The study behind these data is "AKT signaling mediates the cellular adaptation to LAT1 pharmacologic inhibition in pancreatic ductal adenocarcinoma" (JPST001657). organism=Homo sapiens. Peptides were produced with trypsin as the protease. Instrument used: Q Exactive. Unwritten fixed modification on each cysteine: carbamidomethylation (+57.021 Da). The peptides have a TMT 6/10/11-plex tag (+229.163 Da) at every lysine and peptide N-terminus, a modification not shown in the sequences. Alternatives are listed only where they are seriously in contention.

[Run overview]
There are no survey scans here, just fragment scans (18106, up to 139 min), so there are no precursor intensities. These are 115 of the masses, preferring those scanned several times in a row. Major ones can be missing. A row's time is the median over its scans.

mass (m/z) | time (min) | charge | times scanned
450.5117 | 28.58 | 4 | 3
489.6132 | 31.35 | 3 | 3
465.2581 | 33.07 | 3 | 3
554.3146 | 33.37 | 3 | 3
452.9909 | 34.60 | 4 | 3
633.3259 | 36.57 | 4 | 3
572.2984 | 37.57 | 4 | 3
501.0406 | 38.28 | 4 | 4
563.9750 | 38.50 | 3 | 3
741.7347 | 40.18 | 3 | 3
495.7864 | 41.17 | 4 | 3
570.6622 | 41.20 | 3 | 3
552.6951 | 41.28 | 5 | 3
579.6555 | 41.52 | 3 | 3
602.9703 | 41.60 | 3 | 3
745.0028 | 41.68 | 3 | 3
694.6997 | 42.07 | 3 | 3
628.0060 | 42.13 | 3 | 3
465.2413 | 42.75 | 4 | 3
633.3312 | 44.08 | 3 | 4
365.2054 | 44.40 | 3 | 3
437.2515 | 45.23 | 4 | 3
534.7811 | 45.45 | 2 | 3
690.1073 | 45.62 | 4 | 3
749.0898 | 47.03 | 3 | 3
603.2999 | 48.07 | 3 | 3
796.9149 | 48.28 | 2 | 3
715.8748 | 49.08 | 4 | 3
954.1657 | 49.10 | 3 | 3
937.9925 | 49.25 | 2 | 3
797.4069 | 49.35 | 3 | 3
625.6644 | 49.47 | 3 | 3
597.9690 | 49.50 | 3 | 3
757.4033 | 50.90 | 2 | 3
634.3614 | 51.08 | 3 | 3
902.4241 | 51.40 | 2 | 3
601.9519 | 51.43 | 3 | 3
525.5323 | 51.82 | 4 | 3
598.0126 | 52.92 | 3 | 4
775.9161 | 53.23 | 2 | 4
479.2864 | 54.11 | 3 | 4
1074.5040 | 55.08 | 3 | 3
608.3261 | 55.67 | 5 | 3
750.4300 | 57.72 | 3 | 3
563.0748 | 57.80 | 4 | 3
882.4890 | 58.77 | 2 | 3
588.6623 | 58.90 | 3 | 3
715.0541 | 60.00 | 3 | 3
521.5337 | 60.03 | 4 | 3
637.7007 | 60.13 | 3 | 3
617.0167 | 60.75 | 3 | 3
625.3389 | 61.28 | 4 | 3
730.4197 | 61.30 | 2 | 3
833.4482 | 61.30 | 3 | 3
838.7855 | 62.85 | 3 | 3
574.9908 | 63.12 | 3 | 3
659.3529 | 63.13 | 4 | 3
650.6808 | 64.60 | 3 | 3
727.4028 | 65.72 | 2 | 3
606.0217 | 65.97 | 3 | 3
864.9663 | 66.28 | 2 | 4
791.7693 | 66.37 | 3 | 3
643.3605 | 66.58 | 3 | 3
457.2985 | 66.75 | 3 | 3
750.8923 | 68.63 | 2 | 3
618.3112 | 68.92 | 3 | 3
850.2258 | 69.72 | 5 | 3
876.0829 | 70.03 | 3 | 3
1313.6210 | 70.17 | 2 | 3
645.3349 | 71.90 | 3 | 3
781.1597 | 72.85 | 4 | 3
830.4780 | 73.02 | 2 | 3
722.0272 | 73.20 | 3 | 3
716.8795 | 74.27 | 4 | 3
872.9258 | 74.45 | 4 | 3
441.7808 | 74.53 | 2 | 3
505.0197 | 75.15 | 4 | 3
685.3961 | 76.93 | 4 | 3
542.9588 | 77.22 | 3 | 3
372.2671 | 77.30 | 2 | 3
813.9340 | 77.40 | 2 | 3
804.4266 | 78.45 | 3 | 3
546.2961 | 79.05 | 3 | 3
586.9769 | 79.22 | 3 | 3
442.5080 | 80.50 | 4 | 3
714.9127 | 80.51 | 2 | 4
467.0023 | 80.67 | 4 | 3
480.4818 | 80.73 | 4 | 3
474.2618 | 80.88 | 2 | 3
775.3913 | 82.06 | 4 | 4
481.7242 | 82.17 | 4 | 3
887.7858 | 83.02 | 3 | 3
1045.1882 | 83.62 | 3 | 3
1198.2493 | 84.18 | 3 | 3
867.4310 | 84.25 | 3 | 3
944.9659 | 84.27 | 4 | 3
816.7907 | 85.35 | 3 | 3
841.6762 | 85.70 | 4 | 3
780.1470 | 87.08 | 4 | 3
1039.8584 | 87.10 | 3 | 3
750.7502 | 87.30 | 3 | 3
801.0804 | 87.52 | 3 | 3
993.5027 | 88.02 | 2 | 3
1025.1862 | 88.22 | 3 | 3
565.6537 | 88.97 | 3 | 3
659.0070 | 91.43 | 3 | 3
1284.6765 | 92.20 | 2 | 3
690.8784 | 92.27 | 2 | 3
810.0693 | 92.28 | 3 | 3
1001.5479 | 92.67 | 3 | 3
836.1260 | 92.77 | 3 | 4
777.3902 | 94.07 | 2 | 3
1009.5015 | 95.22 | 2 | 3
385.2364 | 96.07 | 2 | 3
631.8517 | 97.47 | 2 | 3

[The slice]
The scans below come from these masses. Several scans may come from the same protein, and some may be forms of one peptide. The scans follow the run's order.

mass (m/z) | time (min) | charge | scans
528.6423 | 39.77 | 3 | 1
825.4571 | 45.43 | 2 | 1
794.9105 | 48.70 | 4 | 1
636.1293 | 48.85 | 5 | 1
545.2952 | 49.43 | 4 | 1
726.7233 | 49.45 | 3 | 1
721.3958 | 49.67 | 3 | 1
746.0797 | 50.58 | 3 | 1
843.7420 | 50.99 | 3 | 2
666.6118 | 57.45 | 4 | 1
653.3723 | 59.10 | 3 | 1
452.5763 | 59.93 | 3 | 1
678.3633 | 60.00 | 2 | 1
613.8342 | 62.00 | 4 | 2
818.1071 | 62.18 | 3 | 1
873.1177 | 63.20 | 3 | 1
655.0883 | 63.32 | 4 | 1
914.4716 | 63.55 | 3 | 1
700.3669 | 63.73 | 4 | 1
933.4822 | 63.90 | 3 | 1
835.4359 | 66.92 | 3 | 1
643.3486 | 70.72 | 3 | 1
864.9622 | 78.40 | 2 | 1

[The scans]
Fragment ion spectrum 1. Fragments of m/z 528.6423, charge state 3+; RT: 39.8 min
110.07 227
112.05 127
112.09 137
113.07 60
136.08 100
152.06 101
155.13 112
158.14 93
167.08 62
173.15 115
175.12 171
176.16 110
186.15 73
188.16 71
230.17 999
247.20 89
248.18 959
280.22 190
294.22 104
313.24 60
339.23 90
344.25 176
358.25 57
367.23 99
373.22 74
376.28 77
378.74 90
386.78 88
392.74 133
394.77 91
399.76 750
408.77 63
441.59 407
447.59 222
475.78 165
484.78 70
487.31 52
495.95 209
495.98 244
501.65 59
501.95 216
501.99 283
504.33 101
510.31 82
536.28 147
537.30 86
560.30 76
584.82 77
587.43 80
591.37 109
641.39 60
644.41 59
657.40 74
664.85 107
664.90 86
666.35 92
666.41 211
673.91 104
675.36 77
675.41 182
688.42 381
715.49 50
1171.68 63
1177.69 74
Best candidate: KQT(+79.97)PSAGK
Assignment confidence: near certain
Alternatives: none in contention
Assigned peaks:
  230.17 tag ion
  294.22 b1 2+
  358.25 b2 2+
  376.28 y1
  399.76 b3-H3PO4 2+
  487.31 y3-NH3
  495.98 precursor-H3PO4 3+
  504.33 y3
  587.43 b1
  591.37 y4
  688.42 y5
  715.49 b2

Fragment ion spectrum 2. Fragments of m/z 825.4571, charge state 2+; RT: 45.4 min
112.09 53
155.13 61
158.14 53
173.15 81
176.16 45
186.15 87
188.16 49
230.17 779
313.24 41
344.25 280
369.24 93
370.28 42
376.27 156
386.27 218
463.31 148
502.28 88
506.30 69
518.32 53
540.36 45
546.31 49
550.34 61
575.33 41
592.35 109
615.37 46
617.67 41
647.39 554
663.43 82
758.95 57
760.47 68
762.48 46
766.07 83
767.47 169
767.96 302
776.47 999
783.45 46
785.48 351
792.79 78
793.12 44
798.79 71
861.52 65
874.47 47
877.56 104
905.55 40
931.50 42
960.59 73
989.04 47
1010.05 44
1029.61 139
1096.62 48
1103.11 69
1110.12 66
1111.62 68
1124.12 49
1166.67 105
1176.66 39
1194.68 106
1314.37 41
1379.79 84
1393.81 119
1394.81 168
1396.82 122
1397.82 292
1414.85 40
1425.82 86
Best candidate: RHS(+79.97)VTLPSSK
Assignment confidence: near certain
Alternatives: none in contention
Assigned peaks:
  112.09 imm. R-NH3
  230.17 tag ion
  376.27 y1
  386.27 b1
  463.31 y2
  506.30 b2-NH3
  550.34 y3
  592.35 b3-H3PO4
  647.39 y4
  760.47 y5
  776.47 precursor-H3PO4 2+
  861.52 y6
  905.55 b6-H3PO4
  960.59 y7
  1029.61 y8-H3PO4
  1166.67 y9-H3PO4
  1176.66 b9-H3PO4

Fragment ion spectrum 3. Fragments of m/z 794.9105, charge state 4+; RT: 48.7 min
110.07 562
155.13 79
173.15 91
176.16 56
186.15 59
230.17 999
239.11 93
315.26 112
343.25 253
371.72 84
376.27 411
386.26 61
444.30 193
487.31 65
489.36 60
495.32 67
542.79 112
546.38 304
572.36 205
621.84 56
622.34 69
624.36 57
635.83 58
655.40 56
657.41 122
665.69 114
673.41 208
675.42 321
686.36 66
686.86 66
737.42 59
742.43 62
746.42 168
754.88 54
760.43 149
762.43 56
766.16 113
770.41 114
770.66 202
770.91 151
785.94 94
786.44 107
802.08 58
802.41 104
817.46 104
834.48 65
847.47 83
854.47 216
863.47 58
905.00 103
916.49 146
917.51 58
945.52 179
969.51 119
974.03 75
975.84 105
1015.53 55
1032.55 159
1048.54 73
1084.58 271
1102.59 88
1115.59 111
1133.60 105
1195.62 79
Best candidate: LTQTSGQSTHTHKEPAS(+79.97)GDEGIK
Assignment confidence: near certain
Alternatives: none in contention
Assigned peaks:
  110.07 imm. H
  230.17 tag ion
  239.11 TH internal
  315.26 a1
  343.25 b1
  376.27 y1
  444.30 b2
  487.31 KE internal
  489.36 y2
  495.32 HK internal
  542.79 y9-H3PO4 2+
  546.38 y3
  572.36 b3
  624.36 HKE internal
  635.83 b10 2+
  655.40 b4-H2O
  657.41 y4-H2O
  665.69 b14 3+
  673.41 b4
  675.42 y4
  686.36 b11 2+
  686.86 b11 2+ iso1
  742.43 b5-H2O
  754.88 b12 2+
  760.43 b5
  770.41 precursor-H3PO4 4+
  770.66 precursor-H3PO4 4+ iso1
  770.91 precursor-H3PO4 4+ iso2
  785.94 y11-H3PO4 2+
  786.44 y11-H3PO4 2+ iso1
  817.46 b6
  847.47 y6
  854.47 y12-H3PO4 2+
  905.00 y13-H3PO4 2+
  916.49 y7-H3PO4
  945.52 b7
  1015.53 b8-NH3
  1032.55 b8
  1084.58 y9-H3PO4
  1115.59 b9-H2O
  1133.60 b9

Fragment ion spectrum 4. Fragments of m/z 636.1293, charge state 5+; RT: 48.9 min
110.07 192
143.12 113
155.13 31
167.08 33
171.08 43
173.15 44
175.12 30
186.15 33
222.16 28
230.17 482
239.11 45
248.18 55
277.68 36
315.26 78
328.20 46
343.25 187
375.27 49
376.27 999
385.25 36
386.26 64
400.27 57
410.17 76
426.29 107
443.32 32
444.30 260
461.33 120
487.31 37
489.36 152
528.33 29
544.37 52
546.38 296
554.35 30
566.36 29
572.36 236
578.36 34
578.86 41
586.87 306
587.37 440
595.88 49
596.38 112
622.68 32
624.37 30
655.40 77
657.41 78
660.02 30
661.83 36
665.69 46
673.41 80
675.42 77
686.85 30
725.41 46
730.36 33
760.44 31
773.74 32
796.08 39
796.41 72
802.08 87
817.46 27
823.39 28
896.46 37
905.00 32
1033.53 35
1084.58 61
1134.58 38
Same neutral mass as scan 3, in a different charge state and at about the same time. Recurring here: scan 3's b4, b5, b6, b14 3+, y1, y2, y3 and y4.
Best candidate: LTQTSGQSTHTHKEPAS(+79.97)GDEGIK
Assignment confidence: very likely
Alternatives: LTQTSGQSTHT(+79.97)HKEPASGDEGIK - long shot
These differ only in where the modification sits.
Assigned peaks, taking the likeliest candidate:
  110.07 imm. H
  230.17 tag ion
  239.11 TH internal
  315.26 a1
  343.25 b1
  376.27 y1
  426.29 b2-H2O
  444.30 b2
  487.31 KE internal
  489.36 y2
  544.37 a3
  546.38 y3
  554.35 b3-H2O
  572.36 b3
  622.68 b13 3+
  624.37 HKE internal
  655.40 b4-H2O
  657.41 y4-H2O
  665.69 b14 3+
  673.41 b4
  675.42 y4
  725.41 THKE internal
  760.44 b5
  817.46 b6
  905.00 y13-H3PO4 2+
  1084.58 y9-H3PO4

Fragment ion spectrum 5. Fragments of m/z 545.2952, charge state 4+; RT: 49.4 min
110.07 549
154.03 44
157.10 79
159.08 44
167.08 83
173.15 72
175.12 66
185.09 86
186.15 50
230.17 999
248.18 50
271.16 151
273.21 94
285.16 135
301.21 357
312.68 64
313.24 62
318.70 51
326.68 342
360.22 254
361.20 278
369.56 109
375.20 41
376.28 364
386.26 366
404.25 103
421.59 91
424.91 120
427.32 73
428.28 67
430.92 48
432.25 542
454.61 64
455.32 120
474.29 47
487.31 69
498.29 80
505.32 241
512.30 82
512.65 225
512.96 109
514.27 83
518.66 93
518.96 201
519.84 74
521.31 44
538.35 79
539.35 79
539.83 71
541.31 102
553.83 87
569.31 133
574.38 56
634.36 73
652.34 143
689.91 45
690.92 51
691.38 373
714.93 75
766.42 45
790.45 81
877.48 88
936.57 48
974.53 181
Best candidate: AMHT(+79.97)PKPSVGEEK
Assignment confidence: near certain
Alternatives: none in contention
Assigned peaks:
  110.07 imm. H
  157.10 VG internal
  167.08 PS-H2O internal
  185.09 PS internal
  230.17 tag ion
  273.21 a1
  285.16 b3 2+
  301.21 b1
  326.68 b4-H3PO4 2+
  375.20 b5-H3PO4 2+
  376.28 y1
  404.25 a2
  427.32 PK-CO internal
  432.25 b2
  455.32 PK internal
  487.31 y2-H2O
  505.32 y2
  541.31 a3
  553.83 b6-H3PO4 2+
  569.31 b3
  634.36 y3
  652.34 b4-H3PO4
  691.38 y4
  714.93 y9 2+
  790.45 y5
  877.48 y6
  974.53 y7

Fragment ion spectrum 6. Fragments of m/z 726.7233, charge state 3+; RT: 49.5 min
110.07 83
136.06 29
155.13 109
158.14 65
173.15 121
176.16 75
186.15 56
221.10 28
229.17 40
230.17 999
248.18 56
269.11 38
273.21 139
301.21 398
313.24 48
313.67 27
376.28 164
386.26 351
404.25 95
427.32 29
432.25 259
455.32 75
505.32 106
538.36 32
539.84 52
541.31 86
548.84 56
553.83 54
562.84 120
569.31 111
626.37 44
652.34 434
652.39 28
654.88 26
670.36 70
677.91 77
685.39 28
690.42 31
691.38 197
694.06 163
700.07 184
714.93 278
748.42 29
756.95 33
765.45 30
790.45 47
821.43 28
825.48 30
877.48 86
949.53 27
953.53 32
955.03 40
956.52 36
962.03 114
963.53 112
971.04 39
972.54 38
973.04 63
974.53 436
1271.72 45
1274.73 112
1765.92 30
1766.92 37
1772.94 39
The same neutral mass as scan 5, in a different charge state and at about the same time. The peaks in common include that scan's b3, y1, y2, y4, y5, y6, y7 and y9 2+.
Best candidate: AMHT(+79.97)PKPSVGEEK
Assignment confidence: near certain
Alternatives: none in contention
Assigned peaks:
  110.07 imm. H
  230.17 tag ion
  269.11 MH internal
  273.21 a1
  301.21 b1
  376.28 y1
  404.25 a2
  427.32 PK-CO internal
  432.25 b2
  455.32 PK internal
  505.32 y2
  541.31 a3
  553.83 b6-H3PO4 2+
  569.31 b3
  652.34 b4-H3PO4
  691.38 y4
  694.06 precursor-H3PO4 3+
  714.93 y9 2+
  790.45 y5
  877.48 y6
  956.52 y7-H2O
  974.53 y7

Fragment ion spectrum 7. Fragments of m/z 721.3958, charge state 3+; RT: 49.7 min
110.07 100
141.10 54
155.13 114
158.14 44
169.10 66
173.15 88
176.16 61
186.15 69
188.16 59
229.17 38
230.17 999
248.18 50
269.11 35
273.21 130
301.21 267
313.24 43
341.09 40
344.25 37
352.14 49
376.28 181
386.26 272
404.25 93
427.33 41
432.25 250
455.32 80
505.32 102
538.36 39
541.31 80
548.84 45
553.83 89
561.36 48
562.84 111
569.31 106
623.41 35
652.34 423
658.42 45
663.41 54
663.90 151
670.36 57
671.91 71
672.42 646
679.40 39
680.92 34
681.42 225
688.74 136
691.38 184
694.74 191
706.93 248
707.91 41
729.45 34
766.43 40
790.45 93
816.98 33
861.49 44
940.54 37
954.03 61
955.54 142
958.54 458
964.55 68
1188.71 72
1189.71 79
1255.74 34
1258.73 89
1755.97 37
Best candidate: AMHT(+79.97)PKPAVGEEK
Assignment confidence: near certain
Alternatives: none in contention
Assigned peaks:
  110.07 imm. H
  230.17 tag ion
  273.21 a1
  301.21 b1
  376.28 y1
  404.25 a2
  432.25 b2
  505.32 y2
  541.31 a3
  553.83 b6-H3PO4 2+
  569.31 b3
  623.41 PKPA internal
  652.34 b4-H3PO4
  688.74 precursor-H3PO4 3+
  691.38 y4
  706.93 y9 2+
  790.45 y5
  816.98 y11-H3PO4 2+
  861.49 y6
  940.54 y7-H2O
  958.54 y7

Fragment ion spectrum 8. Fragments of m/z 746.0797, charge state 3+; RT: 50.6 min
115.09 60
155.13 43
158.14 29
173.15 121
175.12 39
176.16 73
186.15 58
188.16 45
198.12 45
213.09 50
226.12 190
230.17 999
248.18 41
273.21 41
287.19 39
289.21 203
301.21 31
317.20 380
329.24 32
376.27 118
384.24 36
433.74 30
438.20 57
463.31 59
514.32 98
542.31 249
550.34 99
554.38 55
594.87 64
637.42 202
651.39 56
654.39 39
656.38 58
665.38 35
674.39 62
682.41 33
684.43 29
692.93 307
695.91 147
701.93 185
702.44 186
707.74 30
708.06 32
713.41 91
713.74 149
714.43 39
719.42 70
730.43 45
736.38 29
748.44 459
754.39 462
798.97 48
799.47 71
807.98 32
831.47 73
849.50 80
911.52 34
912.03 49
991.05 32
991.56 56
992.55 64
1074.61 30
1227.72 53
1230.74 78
Best candidate: SPQPDPVKT(+79.97)PTSSK
Assignment confidence: near certain
Alternatives: none in contention
Assigned peaks:
  198.12 PQ-CO internal
  213.09 PD internal
  226.12 PQ internal
  230.17 tag ion
  289.21 a1
  317.20 b1
  376.27 y1
  438.20 PQPD internal
  463.31 y2
  514.32 a3
  542.31 b3
  550.34 y3
  554.38 PVK internal
  594.87 y7-H3PO4 2+
  651.39 y4
  654.39 b8 2+
  692.93 y9-H3PO4 2+
  695.91 b9-H3PO4 2+
  713.41 precursor-H3PO4 3+
  713.74 precursor-H3PO4 3+ iso1
  730.43 y5-H2O
  736.38 b5-H2O
  748.44 y5
  754.39 b5
  798.97 y11-H3PO4 2+
  799.47 y11-H3PO4 2+ iso1
  831.47 y6-H3PO4
  911.52 y13-H3PO4 2+
  912.03 y13-H3PO4 2+ iso1

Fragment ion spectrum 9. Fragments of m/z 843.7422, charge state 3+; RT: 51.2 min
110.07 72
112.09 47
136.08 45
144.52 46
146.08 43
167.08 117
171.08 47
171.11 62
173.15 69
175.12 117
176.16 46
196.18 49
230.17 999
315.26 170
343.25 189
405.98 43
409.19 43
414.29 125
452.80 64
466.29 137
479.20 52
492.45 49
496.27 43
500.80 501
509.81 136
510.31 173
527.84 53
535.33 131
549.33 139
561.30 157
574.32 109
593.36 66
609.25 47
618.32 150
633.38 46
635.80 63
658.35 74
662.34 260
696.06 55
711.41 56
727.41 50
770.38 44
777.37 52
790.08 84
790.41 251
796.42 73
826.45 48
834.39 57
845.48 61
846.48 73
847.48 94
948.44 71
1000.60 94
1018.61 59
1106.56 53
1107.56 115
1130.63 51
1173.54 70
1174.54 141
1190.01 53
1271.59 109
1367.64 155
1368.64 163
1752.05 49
Best candidate: IACKS(+79.97)PPPESM(+15.99)DTPTSTR
Assignment confidence: likely
Alternatives: IACKSPPPES(+79.97)M(+15.99)DTPTSTR - long shot
These differ only in where the modification sits.
Assigned peaks, taking the likeliest candidate:
  112.09 imm. R-NH3
  175.12 y1
  230.17 tag ion
  315.26 a1
  343.25 b1
  414.29 b2
  466.29 b4 2+
  500.80 b5-H3PO4 2+
  549.33 b6-H3PO4 2+
  561.30 y5
  574.32 b3
  662.34 y6
  777.37 y7
  1000.60 b5-H3PO4
  1173.54 y11-CH4SO
  1367.64 y13-CH4SO
  1368.64 y13-CH4SO iso1

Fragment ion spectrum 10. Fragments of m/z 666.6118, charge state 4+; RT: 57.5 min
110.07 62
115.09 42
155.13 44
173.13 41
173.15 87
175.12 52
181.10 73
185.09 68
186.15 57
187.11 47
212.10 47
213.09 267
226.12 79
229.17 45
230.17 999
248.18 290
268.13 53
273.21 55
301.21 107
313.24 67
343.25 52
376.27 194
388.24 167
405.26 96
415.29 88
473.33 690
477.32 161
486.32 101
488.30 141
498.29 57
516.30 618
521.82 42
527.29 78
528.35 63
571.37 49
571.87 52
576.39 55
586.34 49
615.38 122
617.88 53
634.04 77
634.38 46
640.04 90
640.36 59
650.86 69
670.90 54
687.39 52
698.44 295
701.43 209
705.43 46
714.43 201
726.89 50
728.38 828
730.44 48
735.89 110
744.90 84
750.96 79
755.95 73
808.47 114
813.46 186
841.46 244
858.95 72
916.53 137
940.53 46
Best candidate: ASQPDLVDT(+79.97)PTSSKPQPK
Assignment confidence: very likely
Alternatives: none in contention
Assigned peaks:
  185.09 PD-CO internal
  213.09 PD internal
  226.12 QP internal
  230.17 tag ion
  273.21 a1
  301.21 b1
  376.27 y1
  388.24 b2
  473.33 y2
  488.30 a3
  498.29 b3-H2O
  516.30 b3
  528.35 y5 2+
  571.87 y6 2+
  615.38 y7 2+
  698.44 y4
  705.43 y9-H2O 2+
  714.43 y9 2+
  728.38 b5
  755.95 y10-H3PO4 2+
  813.46 y11-H3PO4 2+
  841.46 b6
  940.53 b7

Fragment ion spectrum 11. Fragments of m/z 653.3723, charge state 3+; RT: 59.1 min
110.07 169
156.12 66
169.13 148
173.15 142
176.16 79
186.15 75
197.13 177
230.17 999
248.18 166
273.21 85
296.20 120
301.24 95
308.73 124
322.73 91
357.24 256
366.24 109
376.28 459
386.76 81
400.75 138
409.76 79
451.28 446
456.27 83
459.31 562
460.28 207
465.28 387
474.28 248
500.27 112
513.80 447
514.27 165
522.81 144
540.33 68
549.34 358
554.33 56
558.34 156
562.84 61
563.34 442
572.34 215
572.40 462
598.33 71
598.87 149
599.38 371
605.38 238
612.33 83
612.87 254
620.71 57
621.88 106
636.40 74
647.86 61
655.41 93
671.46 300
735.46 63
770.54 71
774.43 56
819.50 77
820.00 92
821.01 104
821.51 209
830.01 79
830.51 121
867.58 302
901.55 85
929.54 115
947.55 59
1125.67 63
Best candidate: GKSS(+79.97)EPVVIM(+15.99)K
Assignment confidence: toss-up
Alternatives: GKS(+79.97)SEPVVIM(+15.99)K - long shot
These differ only in where the modification sits.
Assigned peaks, taking the likeliest candidate:
  230.17 tag ion
  296.20 PVV internal
  322.73 b2 2+
  357.24 b3-H2O 2+
  366.24 b3 2+
  376.28 y1
  400.75 b4-H3PO4 2+
  459.31 y2-CH4SO
  465.28 b5-H3PO4 2+
  513.80 b6-H3PO4 2+
  514.27 b5 2+
  563.34 b7-H3PO4 2+
  572.40 y3-CH4SO
  612.33 b7 2+
  612.87 b8-H3PO4 2+
  620.71 precursor-H3PO4 3+
  636.40 y3
  671.46 y4-CH4SO
  735.46 y4
  770.54 y5-CH4SO
  867.58 y6-CH4SO
  929.54 b5-H3PO4
  1125.67 b7-H3PO4

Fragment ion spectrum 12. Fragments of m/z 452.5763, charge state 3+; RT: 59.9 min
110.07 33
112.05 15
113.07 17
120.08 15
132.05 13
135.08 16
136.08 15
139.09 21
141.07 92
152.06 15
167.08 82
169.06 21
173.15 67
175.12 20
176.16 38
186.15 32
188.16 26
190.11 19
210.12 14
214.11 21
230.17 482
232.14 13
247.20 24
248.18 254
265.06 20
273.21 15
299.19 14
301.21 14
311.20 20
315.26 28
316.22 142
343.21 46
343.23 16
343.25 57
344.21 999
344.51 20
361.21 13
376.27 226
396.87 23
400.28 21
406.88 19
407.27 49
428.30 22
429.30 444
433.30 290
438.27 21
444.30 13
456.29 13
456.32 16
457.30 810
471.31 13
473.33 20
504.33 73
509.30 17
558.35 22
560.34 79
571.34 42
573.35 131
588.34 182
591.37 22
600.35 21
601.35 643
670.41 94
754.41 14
Best candidate: NLMPS(+79.97)AGK
Assignment confidence: near certain
Alternatives: none in contention
Assigned peaks:
  230.17 tag ion
  265.06 PS(+79.97) internal
  316.22 a1
  344.21 b1
  376.27 y1
  429.30 a2
  433.30 y2
  457.30 b2
  504.33 y3
  560.34 a3
  573.35 y4-H3PO4
  588.34 b3
  670.41 y5-H3PO4
  754.41 b5-H3PO4

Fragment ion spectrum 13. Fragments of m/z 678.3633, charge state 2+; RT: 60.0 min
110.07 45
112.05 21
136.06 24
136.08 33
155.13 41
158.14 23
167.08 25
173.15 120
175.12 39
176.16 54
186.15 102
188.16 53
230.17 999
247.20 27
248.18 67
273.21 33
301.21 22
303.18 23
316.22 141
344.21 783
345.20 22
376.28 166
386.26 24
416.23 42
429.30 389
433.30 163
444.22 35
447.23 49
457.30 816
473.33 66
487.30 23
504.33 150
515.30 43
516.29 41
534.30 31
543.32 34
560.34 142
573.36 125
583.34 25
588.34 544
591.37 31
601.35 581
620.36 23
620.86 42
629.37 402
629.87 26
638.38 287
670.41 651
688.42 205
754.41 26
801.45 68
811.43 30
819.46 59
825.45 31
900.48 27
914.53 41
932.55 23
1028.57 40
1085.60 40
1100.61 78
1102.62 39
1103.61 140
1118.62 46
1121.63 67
The same neutral mass as scan 12, at another charge and at about the same time. Recurring here: that scan's b1, b2, b3, y1, y2 and y3.
Best candidate: NLMPS(+79.97)AGK
Assignment confidence: near certain
Alternatives: none in contention
Assigned peaks:
  230.17 tag ion
  316.22 a1
  344.21 b1
  376.28 y1
  429.30 a2
  433.30 y2
  457.30 b2
  487.30 y3-NH3
  504.33 y3
  560.34 a3
  573.36 y4-H3PO4
  588.34 b3
  629.37 precursor-H3PO4 2+
  670.41 y5-H3PO4
  754.41 b5-H3PO4
  801.45 y6-H3PO4
  825.45 b6-H3PO4
  914.53 y7-H3PO4

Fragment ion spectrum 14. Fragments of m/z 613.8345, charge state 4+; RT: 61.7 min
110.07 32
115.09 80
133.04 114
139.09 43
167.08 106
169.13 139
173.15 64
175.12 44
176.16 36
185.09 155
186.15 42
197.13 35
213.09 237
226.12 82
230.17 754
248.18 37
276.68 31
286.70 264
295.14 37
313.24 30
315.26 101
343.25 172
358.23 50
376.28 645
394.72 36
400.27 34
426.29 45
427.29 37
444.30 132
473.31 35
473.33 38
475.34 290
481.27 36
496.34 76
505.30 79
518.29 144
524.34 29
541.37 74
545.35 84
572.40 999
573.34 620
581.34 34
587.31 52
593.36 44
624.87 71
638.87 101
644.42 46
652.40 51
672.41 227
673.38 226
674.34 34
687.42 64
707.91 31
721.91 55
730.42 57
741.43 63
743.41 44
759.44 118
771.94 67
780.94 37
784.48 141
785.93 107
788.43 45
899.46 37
Best candidate: ITEVSCKS(+79.97)PQPDPVK
Assignment confidence: near certain
Alternatives: none in contention
Assigned peaks:
  133.04 imm. C(cam)
  169.13 PV-CO internal
  185.09 PD-CO internal
  197.13 PV internal
  213.09 PD internal
  226.12 PQ internal
  230.17 tag ion
  286.70 y3 2+
  315.26 a1
  343.25 b1
  376.28 y1
  426.29 b2-H2O
  444.30 b2
  475.34 y2
  505.30 y7 2+
  518.29 CK internal
  545.35 a3
  572.40 y3
  573.34 b3
  638.87 b7 2+
  644.42 a4
  672.41 b4
  673.38 b8-H3PO4 2+
  687.42 y4
  721.91 b9-H3PO4 2+
  741.43 b5-H2O
  759.44 b5
  784.48 y5
  785.93 b10-H3PO4 2+

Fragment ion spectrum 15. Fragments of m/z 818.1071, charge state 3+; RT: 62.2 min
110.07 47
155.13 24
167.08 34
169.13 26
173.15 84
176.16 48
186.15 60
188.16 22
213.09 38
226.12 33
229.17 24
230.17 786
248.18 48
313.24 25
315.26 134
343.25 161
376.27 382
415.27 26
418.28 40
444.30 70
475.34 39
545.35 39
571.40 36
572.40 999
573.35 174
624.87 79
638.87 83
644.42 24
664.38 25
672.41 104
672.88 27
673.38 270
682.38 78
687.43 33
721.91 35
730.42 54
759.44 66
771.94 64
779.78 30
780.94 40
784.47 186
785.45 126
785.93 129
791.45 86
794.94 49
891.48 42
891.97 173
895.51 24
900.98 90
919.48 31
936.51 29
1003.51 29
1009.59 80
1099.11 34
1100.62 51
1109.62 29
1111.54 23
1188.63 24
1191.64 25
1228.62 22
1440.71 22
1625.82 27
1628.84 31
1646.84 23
Same neutral mass as scan 14, at another charge and at about the same time. Recurring here: that scan's b4, b5, b7 2+, y1, y2, y3, y4 and y5.
Best candidate: ITEVSCKS(+79.97)PQPDPVK
Assignment confidence: near certain
Alternatives: none in contention
Assigned peaks:
  213.09 PD internal
  226.12 PQ internal
  230.17 tag ion
  315.26 a1
  343.25 b1
  376.27 y1
  444.30 b2
  475.34 y2
  545.35 a3
  572.40 y3
  573.35 b3
  638.87 b7 2+
  644.42 a4
  672.41 b4
  673.38 b8-H3PO4 2+
  687.43 y4
  721.91 b9-H3PO4 2+
  759.44 b5
  784.47 y5
  785.45 precursor-H3PO4 3+
  785.93 b10-H3PO4 2+
  891.48 a6
  891.97 b12-H3PO4 2+
  895.51 y6-NH3
  919.48 b6
  1009.59 y7

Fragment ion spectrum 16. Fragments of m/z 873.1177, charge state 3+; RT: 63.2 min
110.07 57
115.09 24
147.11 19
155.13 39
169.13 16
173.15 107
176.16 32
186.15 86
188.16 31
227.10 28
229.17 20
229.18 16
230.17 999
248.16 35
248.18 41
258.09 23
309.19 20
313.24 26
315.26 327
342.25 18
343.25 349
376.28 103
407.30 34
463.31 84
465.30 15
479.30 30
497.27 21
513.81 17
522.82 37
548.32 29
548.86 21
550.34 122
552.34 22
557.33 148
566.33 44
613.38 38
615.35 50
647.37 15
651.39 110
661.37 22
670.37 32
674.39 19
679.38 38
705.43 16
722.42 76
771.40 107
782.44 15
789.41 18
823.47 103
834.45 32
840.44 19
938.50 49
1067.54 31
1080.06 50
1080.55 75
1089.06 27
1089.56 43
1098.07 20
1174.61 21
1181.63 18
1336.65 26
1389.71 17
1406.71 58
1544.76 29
Best candidate: IPCKSS(+79.97)PELEDTATSSK
Assignment confidence: very likely
Alternatives: IPCKS(+79.97)SPELEDTATSSK - long shot
These differ only in where the modification sits.
Assigned peaks, taking the likeliest candidate:
  227.10 PE internal
  230.17 tag ion
  258.09 PC internal
  315.26 a1
  343.25 b1
  376.28 y1
  463.31 y2
  479.30 b4 2+
  513.81 b5-H2O 2+
  522.82 b5 2+
  550.34 y3
  557.33 b6-H3PO4 2+
  615.35 PCK internal
  651.39 y4
  670.37 b8-H3PO4 2+
  722.42 y5
  823.47 y6
  938.50 y7
  1067.54 y8
  1089.06 y16-H3PO4 2+
  1089.56 y16-H3PO4 2+ iso1
  1406.71 y11

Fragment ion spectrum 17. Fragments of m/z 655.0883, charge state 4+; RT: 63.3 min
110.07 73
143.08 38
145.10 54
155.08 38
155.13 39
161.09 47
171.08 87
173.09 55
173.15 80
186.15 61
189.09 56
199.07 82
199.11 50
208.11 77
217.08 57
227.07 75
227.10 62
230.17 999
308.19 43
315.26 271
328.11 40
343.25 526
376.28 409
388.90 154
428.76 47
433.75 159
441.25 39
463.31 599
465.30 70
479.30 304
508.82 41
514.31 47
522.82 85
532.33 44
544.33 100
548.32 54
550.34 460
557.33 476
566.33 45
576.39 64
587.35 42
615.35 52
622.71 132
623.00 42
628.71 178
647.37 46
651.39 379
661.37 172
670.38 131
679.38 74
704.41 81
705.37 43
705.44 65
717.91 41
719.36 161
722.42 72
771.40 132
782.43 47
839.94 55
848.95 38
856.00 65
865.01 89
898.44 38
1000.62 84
Same neutral mass as scan 16, in a different charge state and at about the same time. Recurring here: scan 16's b1, b4 2+, b5 2+, y1, y2, y3, y4 and y5.
Best candidate: IPCKSS(+79.97)PELEDTATSSK
Assignment confidence: very likely
Alternatives: none in contention
Assigned peaks:
  145.10 TA-CO internal
  155.08 TA-H2O internal
  161.09 TS-CO internal
  171.08 TS-H2O internal
  173.09 TA internal
  189.09 TS internal
  199.07 DT-H2O internal
  199.11 PE-CO internal
  217.08 DT internal
  227.10 PE internal
  230.17 tag ion
  315.26 a1
  343.25 b1
  376.28 y1
  463.31 y2
  479.30 b4 2+
  522.82 b5 2+
  532.33 y3-H2O
  550.34 y3
  557.33 b6-H3PO4 2+
  615.35 PCK internal
  651.39 y4
  670.38 b8-H3PO4 2+
  704.41 y5-H2O
  719.36 b8 2+
  722.42 y5
  848.95 b11-H3PO4 2+

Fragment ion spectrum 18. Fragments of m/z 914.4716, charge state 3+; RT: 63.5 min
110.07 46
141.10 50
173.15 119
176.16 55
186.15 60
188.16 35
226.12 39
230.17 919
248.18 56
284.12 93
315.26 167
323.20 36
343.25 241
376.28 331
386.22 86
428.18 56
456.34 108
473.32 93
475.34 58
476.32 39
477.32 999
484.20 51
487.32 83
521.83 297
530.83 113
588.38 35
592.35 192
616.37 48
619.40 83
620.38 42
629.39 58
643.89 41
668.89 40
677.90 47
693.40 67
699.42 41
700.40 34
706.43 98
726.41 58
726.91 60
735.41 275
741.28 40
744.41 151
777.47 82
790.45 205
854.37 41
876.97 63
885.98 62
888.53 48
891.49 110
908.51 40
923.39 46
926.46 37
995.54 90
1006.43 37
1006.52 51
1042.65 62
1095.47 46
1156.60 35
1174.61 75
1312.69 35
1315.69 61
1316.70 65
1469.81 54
Best candidate: ILCKSPQSDPADT(+79.97)PTN(+0.98)TK
Assignment confidence: very likely
Alternatives: none in contention
Assigned peaks:
  226.12 PQ internal
  230.17 tag ion
  284.12 DPA internal
  315.26 a1
  343.25 b1
  376.28 y1
  428.18 PQSD internal
  456.34 b2
  477.32 y2
  487.32 b4 2+
  521.83 b5-H2O 2+
  530.83 b5 2+
  588.38 a3
  592.35 y3
  616.37 b3
  677.90 b8-H2O 2+
  693.40 y4
  735.41 b9-H2O 2+
  744.41 b9 2+
  790.45 y5
  876.97 b12-H2O 2+
  885.98 b12 2+
  1042.65 b5-H2O
  1156.60 y9-H3PO4
  1469.81 b9-H2O

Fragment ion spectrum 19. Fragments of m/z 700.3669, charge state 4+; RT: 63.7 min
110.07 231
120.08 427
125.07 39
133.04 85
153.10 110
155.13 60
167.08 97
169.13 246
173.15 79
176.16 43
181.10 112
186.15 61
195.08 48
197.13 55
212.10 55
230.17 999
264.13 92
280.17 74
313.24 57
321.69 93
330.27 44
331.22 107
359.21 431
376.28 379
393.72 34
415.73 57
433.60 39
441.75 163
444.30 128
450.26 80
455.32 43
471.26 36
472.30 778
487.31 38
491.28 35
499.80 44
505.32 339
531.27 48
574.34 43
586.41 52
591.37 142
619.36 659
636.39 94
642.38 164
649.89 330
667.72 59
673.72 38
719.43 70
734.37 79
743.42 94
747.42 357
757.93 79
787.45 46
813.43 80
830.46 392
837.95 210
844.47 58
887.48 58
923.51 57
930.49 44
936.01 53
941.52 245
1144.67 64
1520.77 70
Best candidate: ELFQT(+79.97)PVCTDKPTTHEK
Assignment confidence: near certain
Alternatives: none in contention
Assigned peaks:
  110.07 imm. H
  120.08 imm. F
  133.04 imm. C(cam)
  169.13 PV-CO internal
  197.13 PV internal
  230.17 tag ion
  321.69 y3 2+
  331.22 a1
  359.21 b1
  376.28 y1
  433.60 y7 3+
  444.30 a2
  455.32 KP internal
  471.26 y6 2+
  472.30 b2
  487.31 y2-H2O
  505.32 y2
  574.34 TDK internal
  591.37 a3
  619.36 b3
  642.38 y3
  649.89 y7 2+
  719.43 a4
  734.37 CTDK internal
  743.42 y4
  747.42 b4
  757.93 y9 2+
  830.46 b5-H3PO4
  837.95 y10 2+
  844.47 y5
  887.48 y11 2+
  923.51 y6-H2O
  930.49 PVCTDK internal
  936.01 y12 2+
  941.52 y6

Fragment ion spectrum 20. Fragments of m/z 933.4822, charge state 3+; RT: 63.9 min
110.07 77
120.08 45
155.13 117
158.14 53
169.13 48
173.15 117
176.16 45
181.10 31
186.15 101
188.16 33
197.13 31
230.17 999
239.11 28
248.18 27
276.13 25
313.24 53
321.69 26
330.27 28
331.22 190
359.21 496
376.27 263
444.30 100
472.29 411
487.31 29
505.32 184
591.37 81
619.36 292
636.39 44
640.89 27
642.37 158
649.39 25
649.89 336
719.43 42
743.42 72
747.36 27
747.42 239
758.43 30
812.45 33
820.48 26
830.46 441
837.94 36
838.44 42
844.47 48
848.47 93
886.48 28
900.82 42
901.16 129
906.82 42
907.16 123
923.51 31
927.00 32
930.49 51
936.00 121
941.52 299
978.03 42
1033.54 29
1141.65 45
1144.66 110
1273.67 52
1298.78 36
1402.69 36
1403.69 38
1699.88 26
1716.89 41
Same neutral mass as scan 19, at another charge and at about the same time. The peaks in common include that scan's y3, y3 2+, y4, y5, y6, y7 2+, y10 2+ and y12 2+.
Best candidate: ELFQT(+79.97)PVCTDKPTTHEK
Assignment confidence: very likely
Alternatives: none in contention
Assigned peaks:
  110.07 imm. H
  120.08 imm. F
  169.13 PV-CO internal
  197.13 PV internal
  230.17 tag ion
  239.11 TH internal
  276.13 FQ internal
  321.69 y3 2+
  331.22 a1
  359.21 b1
  376.27 y1
  444.30 a2
  472.29 b2
  487.31 y2-H2O
  505.32 y2
  591.37 a3
  619.36 b3
  640.89 y7-H2O 2+
  642.37 y3
  649.89 y7 2+
  719.43 a4
  743.42 y4
  747.42 b4
  830.46 b5-H3PO4
  837.94 y10 2+
  838.44 y10 2+ iso1
  844.47 y5
  900.82 precursor-H3PO4 3+
  901.16 precursor-H3PO4 3+ iso1
  923.51 y6-H2O
  927.00 y12-H2O 2+
  930.49 PVCTDK internal
  936.00 y12 2+
  941.52 y6
  1298.78 y7
  1402.69 b10-H3PO4
  1403.69 b10-H3PO4 iso1

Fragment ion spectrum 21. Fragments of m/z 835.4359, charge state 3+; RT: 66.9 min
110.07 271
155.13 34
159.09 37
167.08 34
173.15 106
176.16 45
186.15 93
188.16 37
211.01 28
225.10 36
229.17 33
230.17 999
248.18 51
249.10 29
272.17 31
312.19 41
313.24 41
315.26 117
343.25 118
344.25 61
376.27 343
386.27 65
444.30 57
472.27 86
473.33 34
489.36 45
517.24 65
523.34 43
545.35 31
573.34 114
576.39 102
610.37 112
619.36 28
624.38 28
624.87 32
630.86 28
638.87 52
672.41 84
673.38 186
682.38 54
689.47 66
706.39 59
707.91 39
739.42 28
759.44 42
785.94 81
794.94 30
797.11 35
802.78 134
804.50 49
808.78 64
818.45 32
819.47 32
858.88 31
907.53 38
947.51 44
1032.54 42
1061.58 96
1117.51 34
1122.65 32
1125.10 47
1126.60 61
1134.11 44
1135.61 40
Best candidate: ITEVSCKS(+79.97)PQPESFK
Assignment confidence: very likely
Alternatives: none in contention
Assigned peaks:
  230.17 tag ion
  315.26 a1
  343.25 b1
  376.27 y1
  444.30 b2
  523.34 y2
  545.35 a3
  573.34 b3
  610.37 y3
  638.87 b7 2+
  672.41 b4
  673.38 b8-H3PO4 2+
  739.42 y4
  759.44 b5
  785.94 b10-H3PO4 2+
  802.78 precursor-H3PO4 3+
  818.45 y5-H2O
  947.51 y6-NH3
  1032.54 y14-H3PO4 2+
  1061.58 y7

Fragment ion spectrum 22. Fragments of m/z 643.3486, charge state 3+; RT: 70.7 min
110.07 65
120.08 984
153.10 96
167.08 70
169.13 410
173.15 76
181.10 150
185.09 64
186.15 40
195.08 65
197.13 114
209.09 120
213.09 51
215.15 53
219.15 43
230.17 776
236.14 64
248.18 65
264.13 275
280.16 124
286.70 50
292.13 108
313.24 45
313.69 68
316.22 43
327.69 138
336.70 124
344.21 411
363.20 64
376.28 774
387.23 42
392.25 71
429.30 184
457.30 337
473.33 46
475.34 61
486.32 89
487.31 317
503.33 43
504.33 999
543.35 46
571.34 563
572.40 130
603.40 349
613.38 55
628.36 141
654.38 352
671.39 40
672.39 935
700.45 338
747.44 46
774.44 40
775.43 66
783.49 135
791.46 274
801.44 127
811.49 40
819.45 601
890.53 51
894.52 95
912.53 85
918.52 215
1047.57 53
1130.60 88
Best candidate: NINTFVET(+79.97)PVQK
Assignment confidence: near certain
Alternatives: none in contention
Assigned peaks:
  120.08 imm. F
  169.13 PV-CO internal
  197.13 PV internal
  230.17 tag ion
  316.22 a1
  344.21 b1
  376.28 y1
  392.25 y5-H3PO4 2+
  429.30 a2
  457.30 b2
  486.32 y2-H2O
  487.31 y2-NH3
  504.33 y2
  543.35 a3
  571.34 b3
  603.40 y3
  654.38 b4-H2O
  672.39 b4
  700.45 y4
  783.49 y5-H3PO4
  791.46 a5
  801.44 b5-H2O
  819.45 b5
  890.53 a6
  912.53 y6-H3PO4
  918.52 b6
  1047.57 b7
  1130.60 b8-H3PO4

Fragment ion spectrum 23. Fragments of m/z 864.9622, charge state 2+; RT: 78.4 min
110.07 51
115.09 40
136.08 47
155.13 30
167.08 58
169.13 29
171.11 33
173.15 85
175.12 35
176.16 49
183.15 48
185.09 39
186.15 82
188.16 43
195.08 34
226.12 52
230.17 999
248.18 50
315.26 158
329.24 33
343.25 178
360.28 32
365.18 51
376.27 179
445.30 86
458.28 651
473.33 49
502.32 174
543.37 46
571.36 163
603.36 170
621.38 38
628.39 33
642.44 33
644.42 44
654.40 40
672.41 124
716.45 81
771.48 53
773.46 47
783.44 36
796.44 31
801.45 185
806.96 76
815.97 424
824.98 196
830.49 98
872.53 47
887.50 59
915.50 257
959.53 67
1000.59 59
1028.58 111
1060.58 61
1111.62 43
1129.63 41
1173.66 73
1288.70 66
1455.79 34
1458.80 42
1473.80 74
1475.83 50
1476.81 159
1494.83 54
Best candidate: LDLTENLTGS(+79.97)K
Assignment confidence: near certain
Alternatives: none in contention
Assigned peaks:
  230.17 tag ion
  315.26 a1
  343.25 b1
  376.27 y1
  445.30 y2-H3PO4
  458.28 b2
  502.32 y3-H3PO4
  543.37 a3
  571.36 b3
  603.36 y4-H3PO4
  644.42 a4
  654.40 b4-H2O
  672.41 b4
  716.45 y5-H3PO4
  773.46 a5
  783.44 b5-H2O
  801.45 b5
  815.97 precursor-H3PO4 2+
  830.49 y6-H3PO4
  887.50 a6
  915.50 b6
  959.53 y7-H3PO4
  1000.59 a7
  1028.58 b7
  1060.58 y8-H3PO4
  1111.62 b8-H2O
  1129.63 b8
  1173.66 y9-H3PO4
  1288.70 y10-H3PO4

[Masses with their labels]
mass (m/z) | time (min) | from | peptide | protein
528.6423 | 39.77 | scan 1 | KQT(+79.97)PSAGK | MKI67
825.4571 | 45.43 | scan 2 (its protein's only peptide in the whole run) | RHS(+79.97)VTLPSSK | ZFP36L1 (rests on one peptide)
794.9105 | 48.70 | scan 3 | LTQTSGQSTHTHKEPAS(+79.97)GDEGIK | MKI67
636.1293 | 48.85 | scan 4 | LTQTSGQSTHTHKEPAS(+79.97)GDEGIK (site uncertain) | MKI67
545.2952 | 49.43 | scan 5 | AMHT(+79.97)PKPSVGEEK | MKI67
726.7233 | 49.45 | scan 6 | AMHT(+79.97)PKPSVGEEK | MKI67
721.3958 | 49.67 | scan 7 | AMHT(+79.97)PKPAVGEEK | MKI67
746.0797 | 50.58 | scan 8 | SPQPDPVKT(+79.97)PTSSK | MKI67
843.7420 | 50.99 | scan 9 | IACKS(+79.97)PPPESM(+15.99)DTPTSTR (site uncertain) | MKI67
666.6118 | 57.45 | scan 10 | ASQPDLVDT(+79.97)PTSSKPQPK | MKI67
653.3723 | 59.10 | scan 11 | GKSS(+79.97)EPVVIM(+15.99)K (site uncertain) | MKI67
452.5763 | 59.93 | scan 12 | NLMPS(+79.97)AGK | MKI67
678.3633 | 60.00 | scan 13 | NLMPS(+79.97)AGK | MKI67
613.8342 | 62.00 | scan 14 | ITEVSCKS(+79.97)PQPDPVK | MKI67
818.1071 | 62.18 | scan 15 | ITEVSCKS(+79.97)PQPDPVK | MKI67
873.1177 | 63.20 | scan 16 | IPCKSS(+79.97)PELEDTATSSK (site uncertain) | MKI67
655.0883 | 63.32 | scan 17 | IPCKSS(+79.97)PELEDTATSSK | MKI67
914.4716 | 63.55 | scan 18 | ILCKSPQSDPADT(+79.97)PTN(+0.98)TK | MKI67
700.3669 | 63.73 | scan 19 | ELFQT(+79.97)PVCTDKPTTHEK | MKI67
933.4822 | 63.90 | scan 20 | ELFQT(+79.97)PVCTDKPTTHEK | MKI67
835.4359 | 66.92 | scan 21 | ITEVSCKS(+79.97)PQPESFK | MKI67
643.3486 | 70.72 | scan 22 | NINTFVET(+79.97)PVQK | MKI67
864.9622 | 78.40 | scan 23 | LDLTENLTGS(+79.97)K | MKI67

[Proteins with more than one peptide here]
- Scans 1, 3, 4, 5, 6, 7, 8, 9, 10, 11, 12, 13, 14, 15, 16, 17, 18, 19, 20, 21, 22 and 23: 16 peptides of Proliferation marker protein Ki-67 (MKI67, P46013). These scans cover residues 1287-1307, 1320-1330, 1472-1488, 1739-1756, 1773-1793, 1857-1874, 1976-1996, 2101-2118, 2399-2410, 2459-2473, 2622-2644, 2823-2839 and 3039-3049 of its 3256 residues.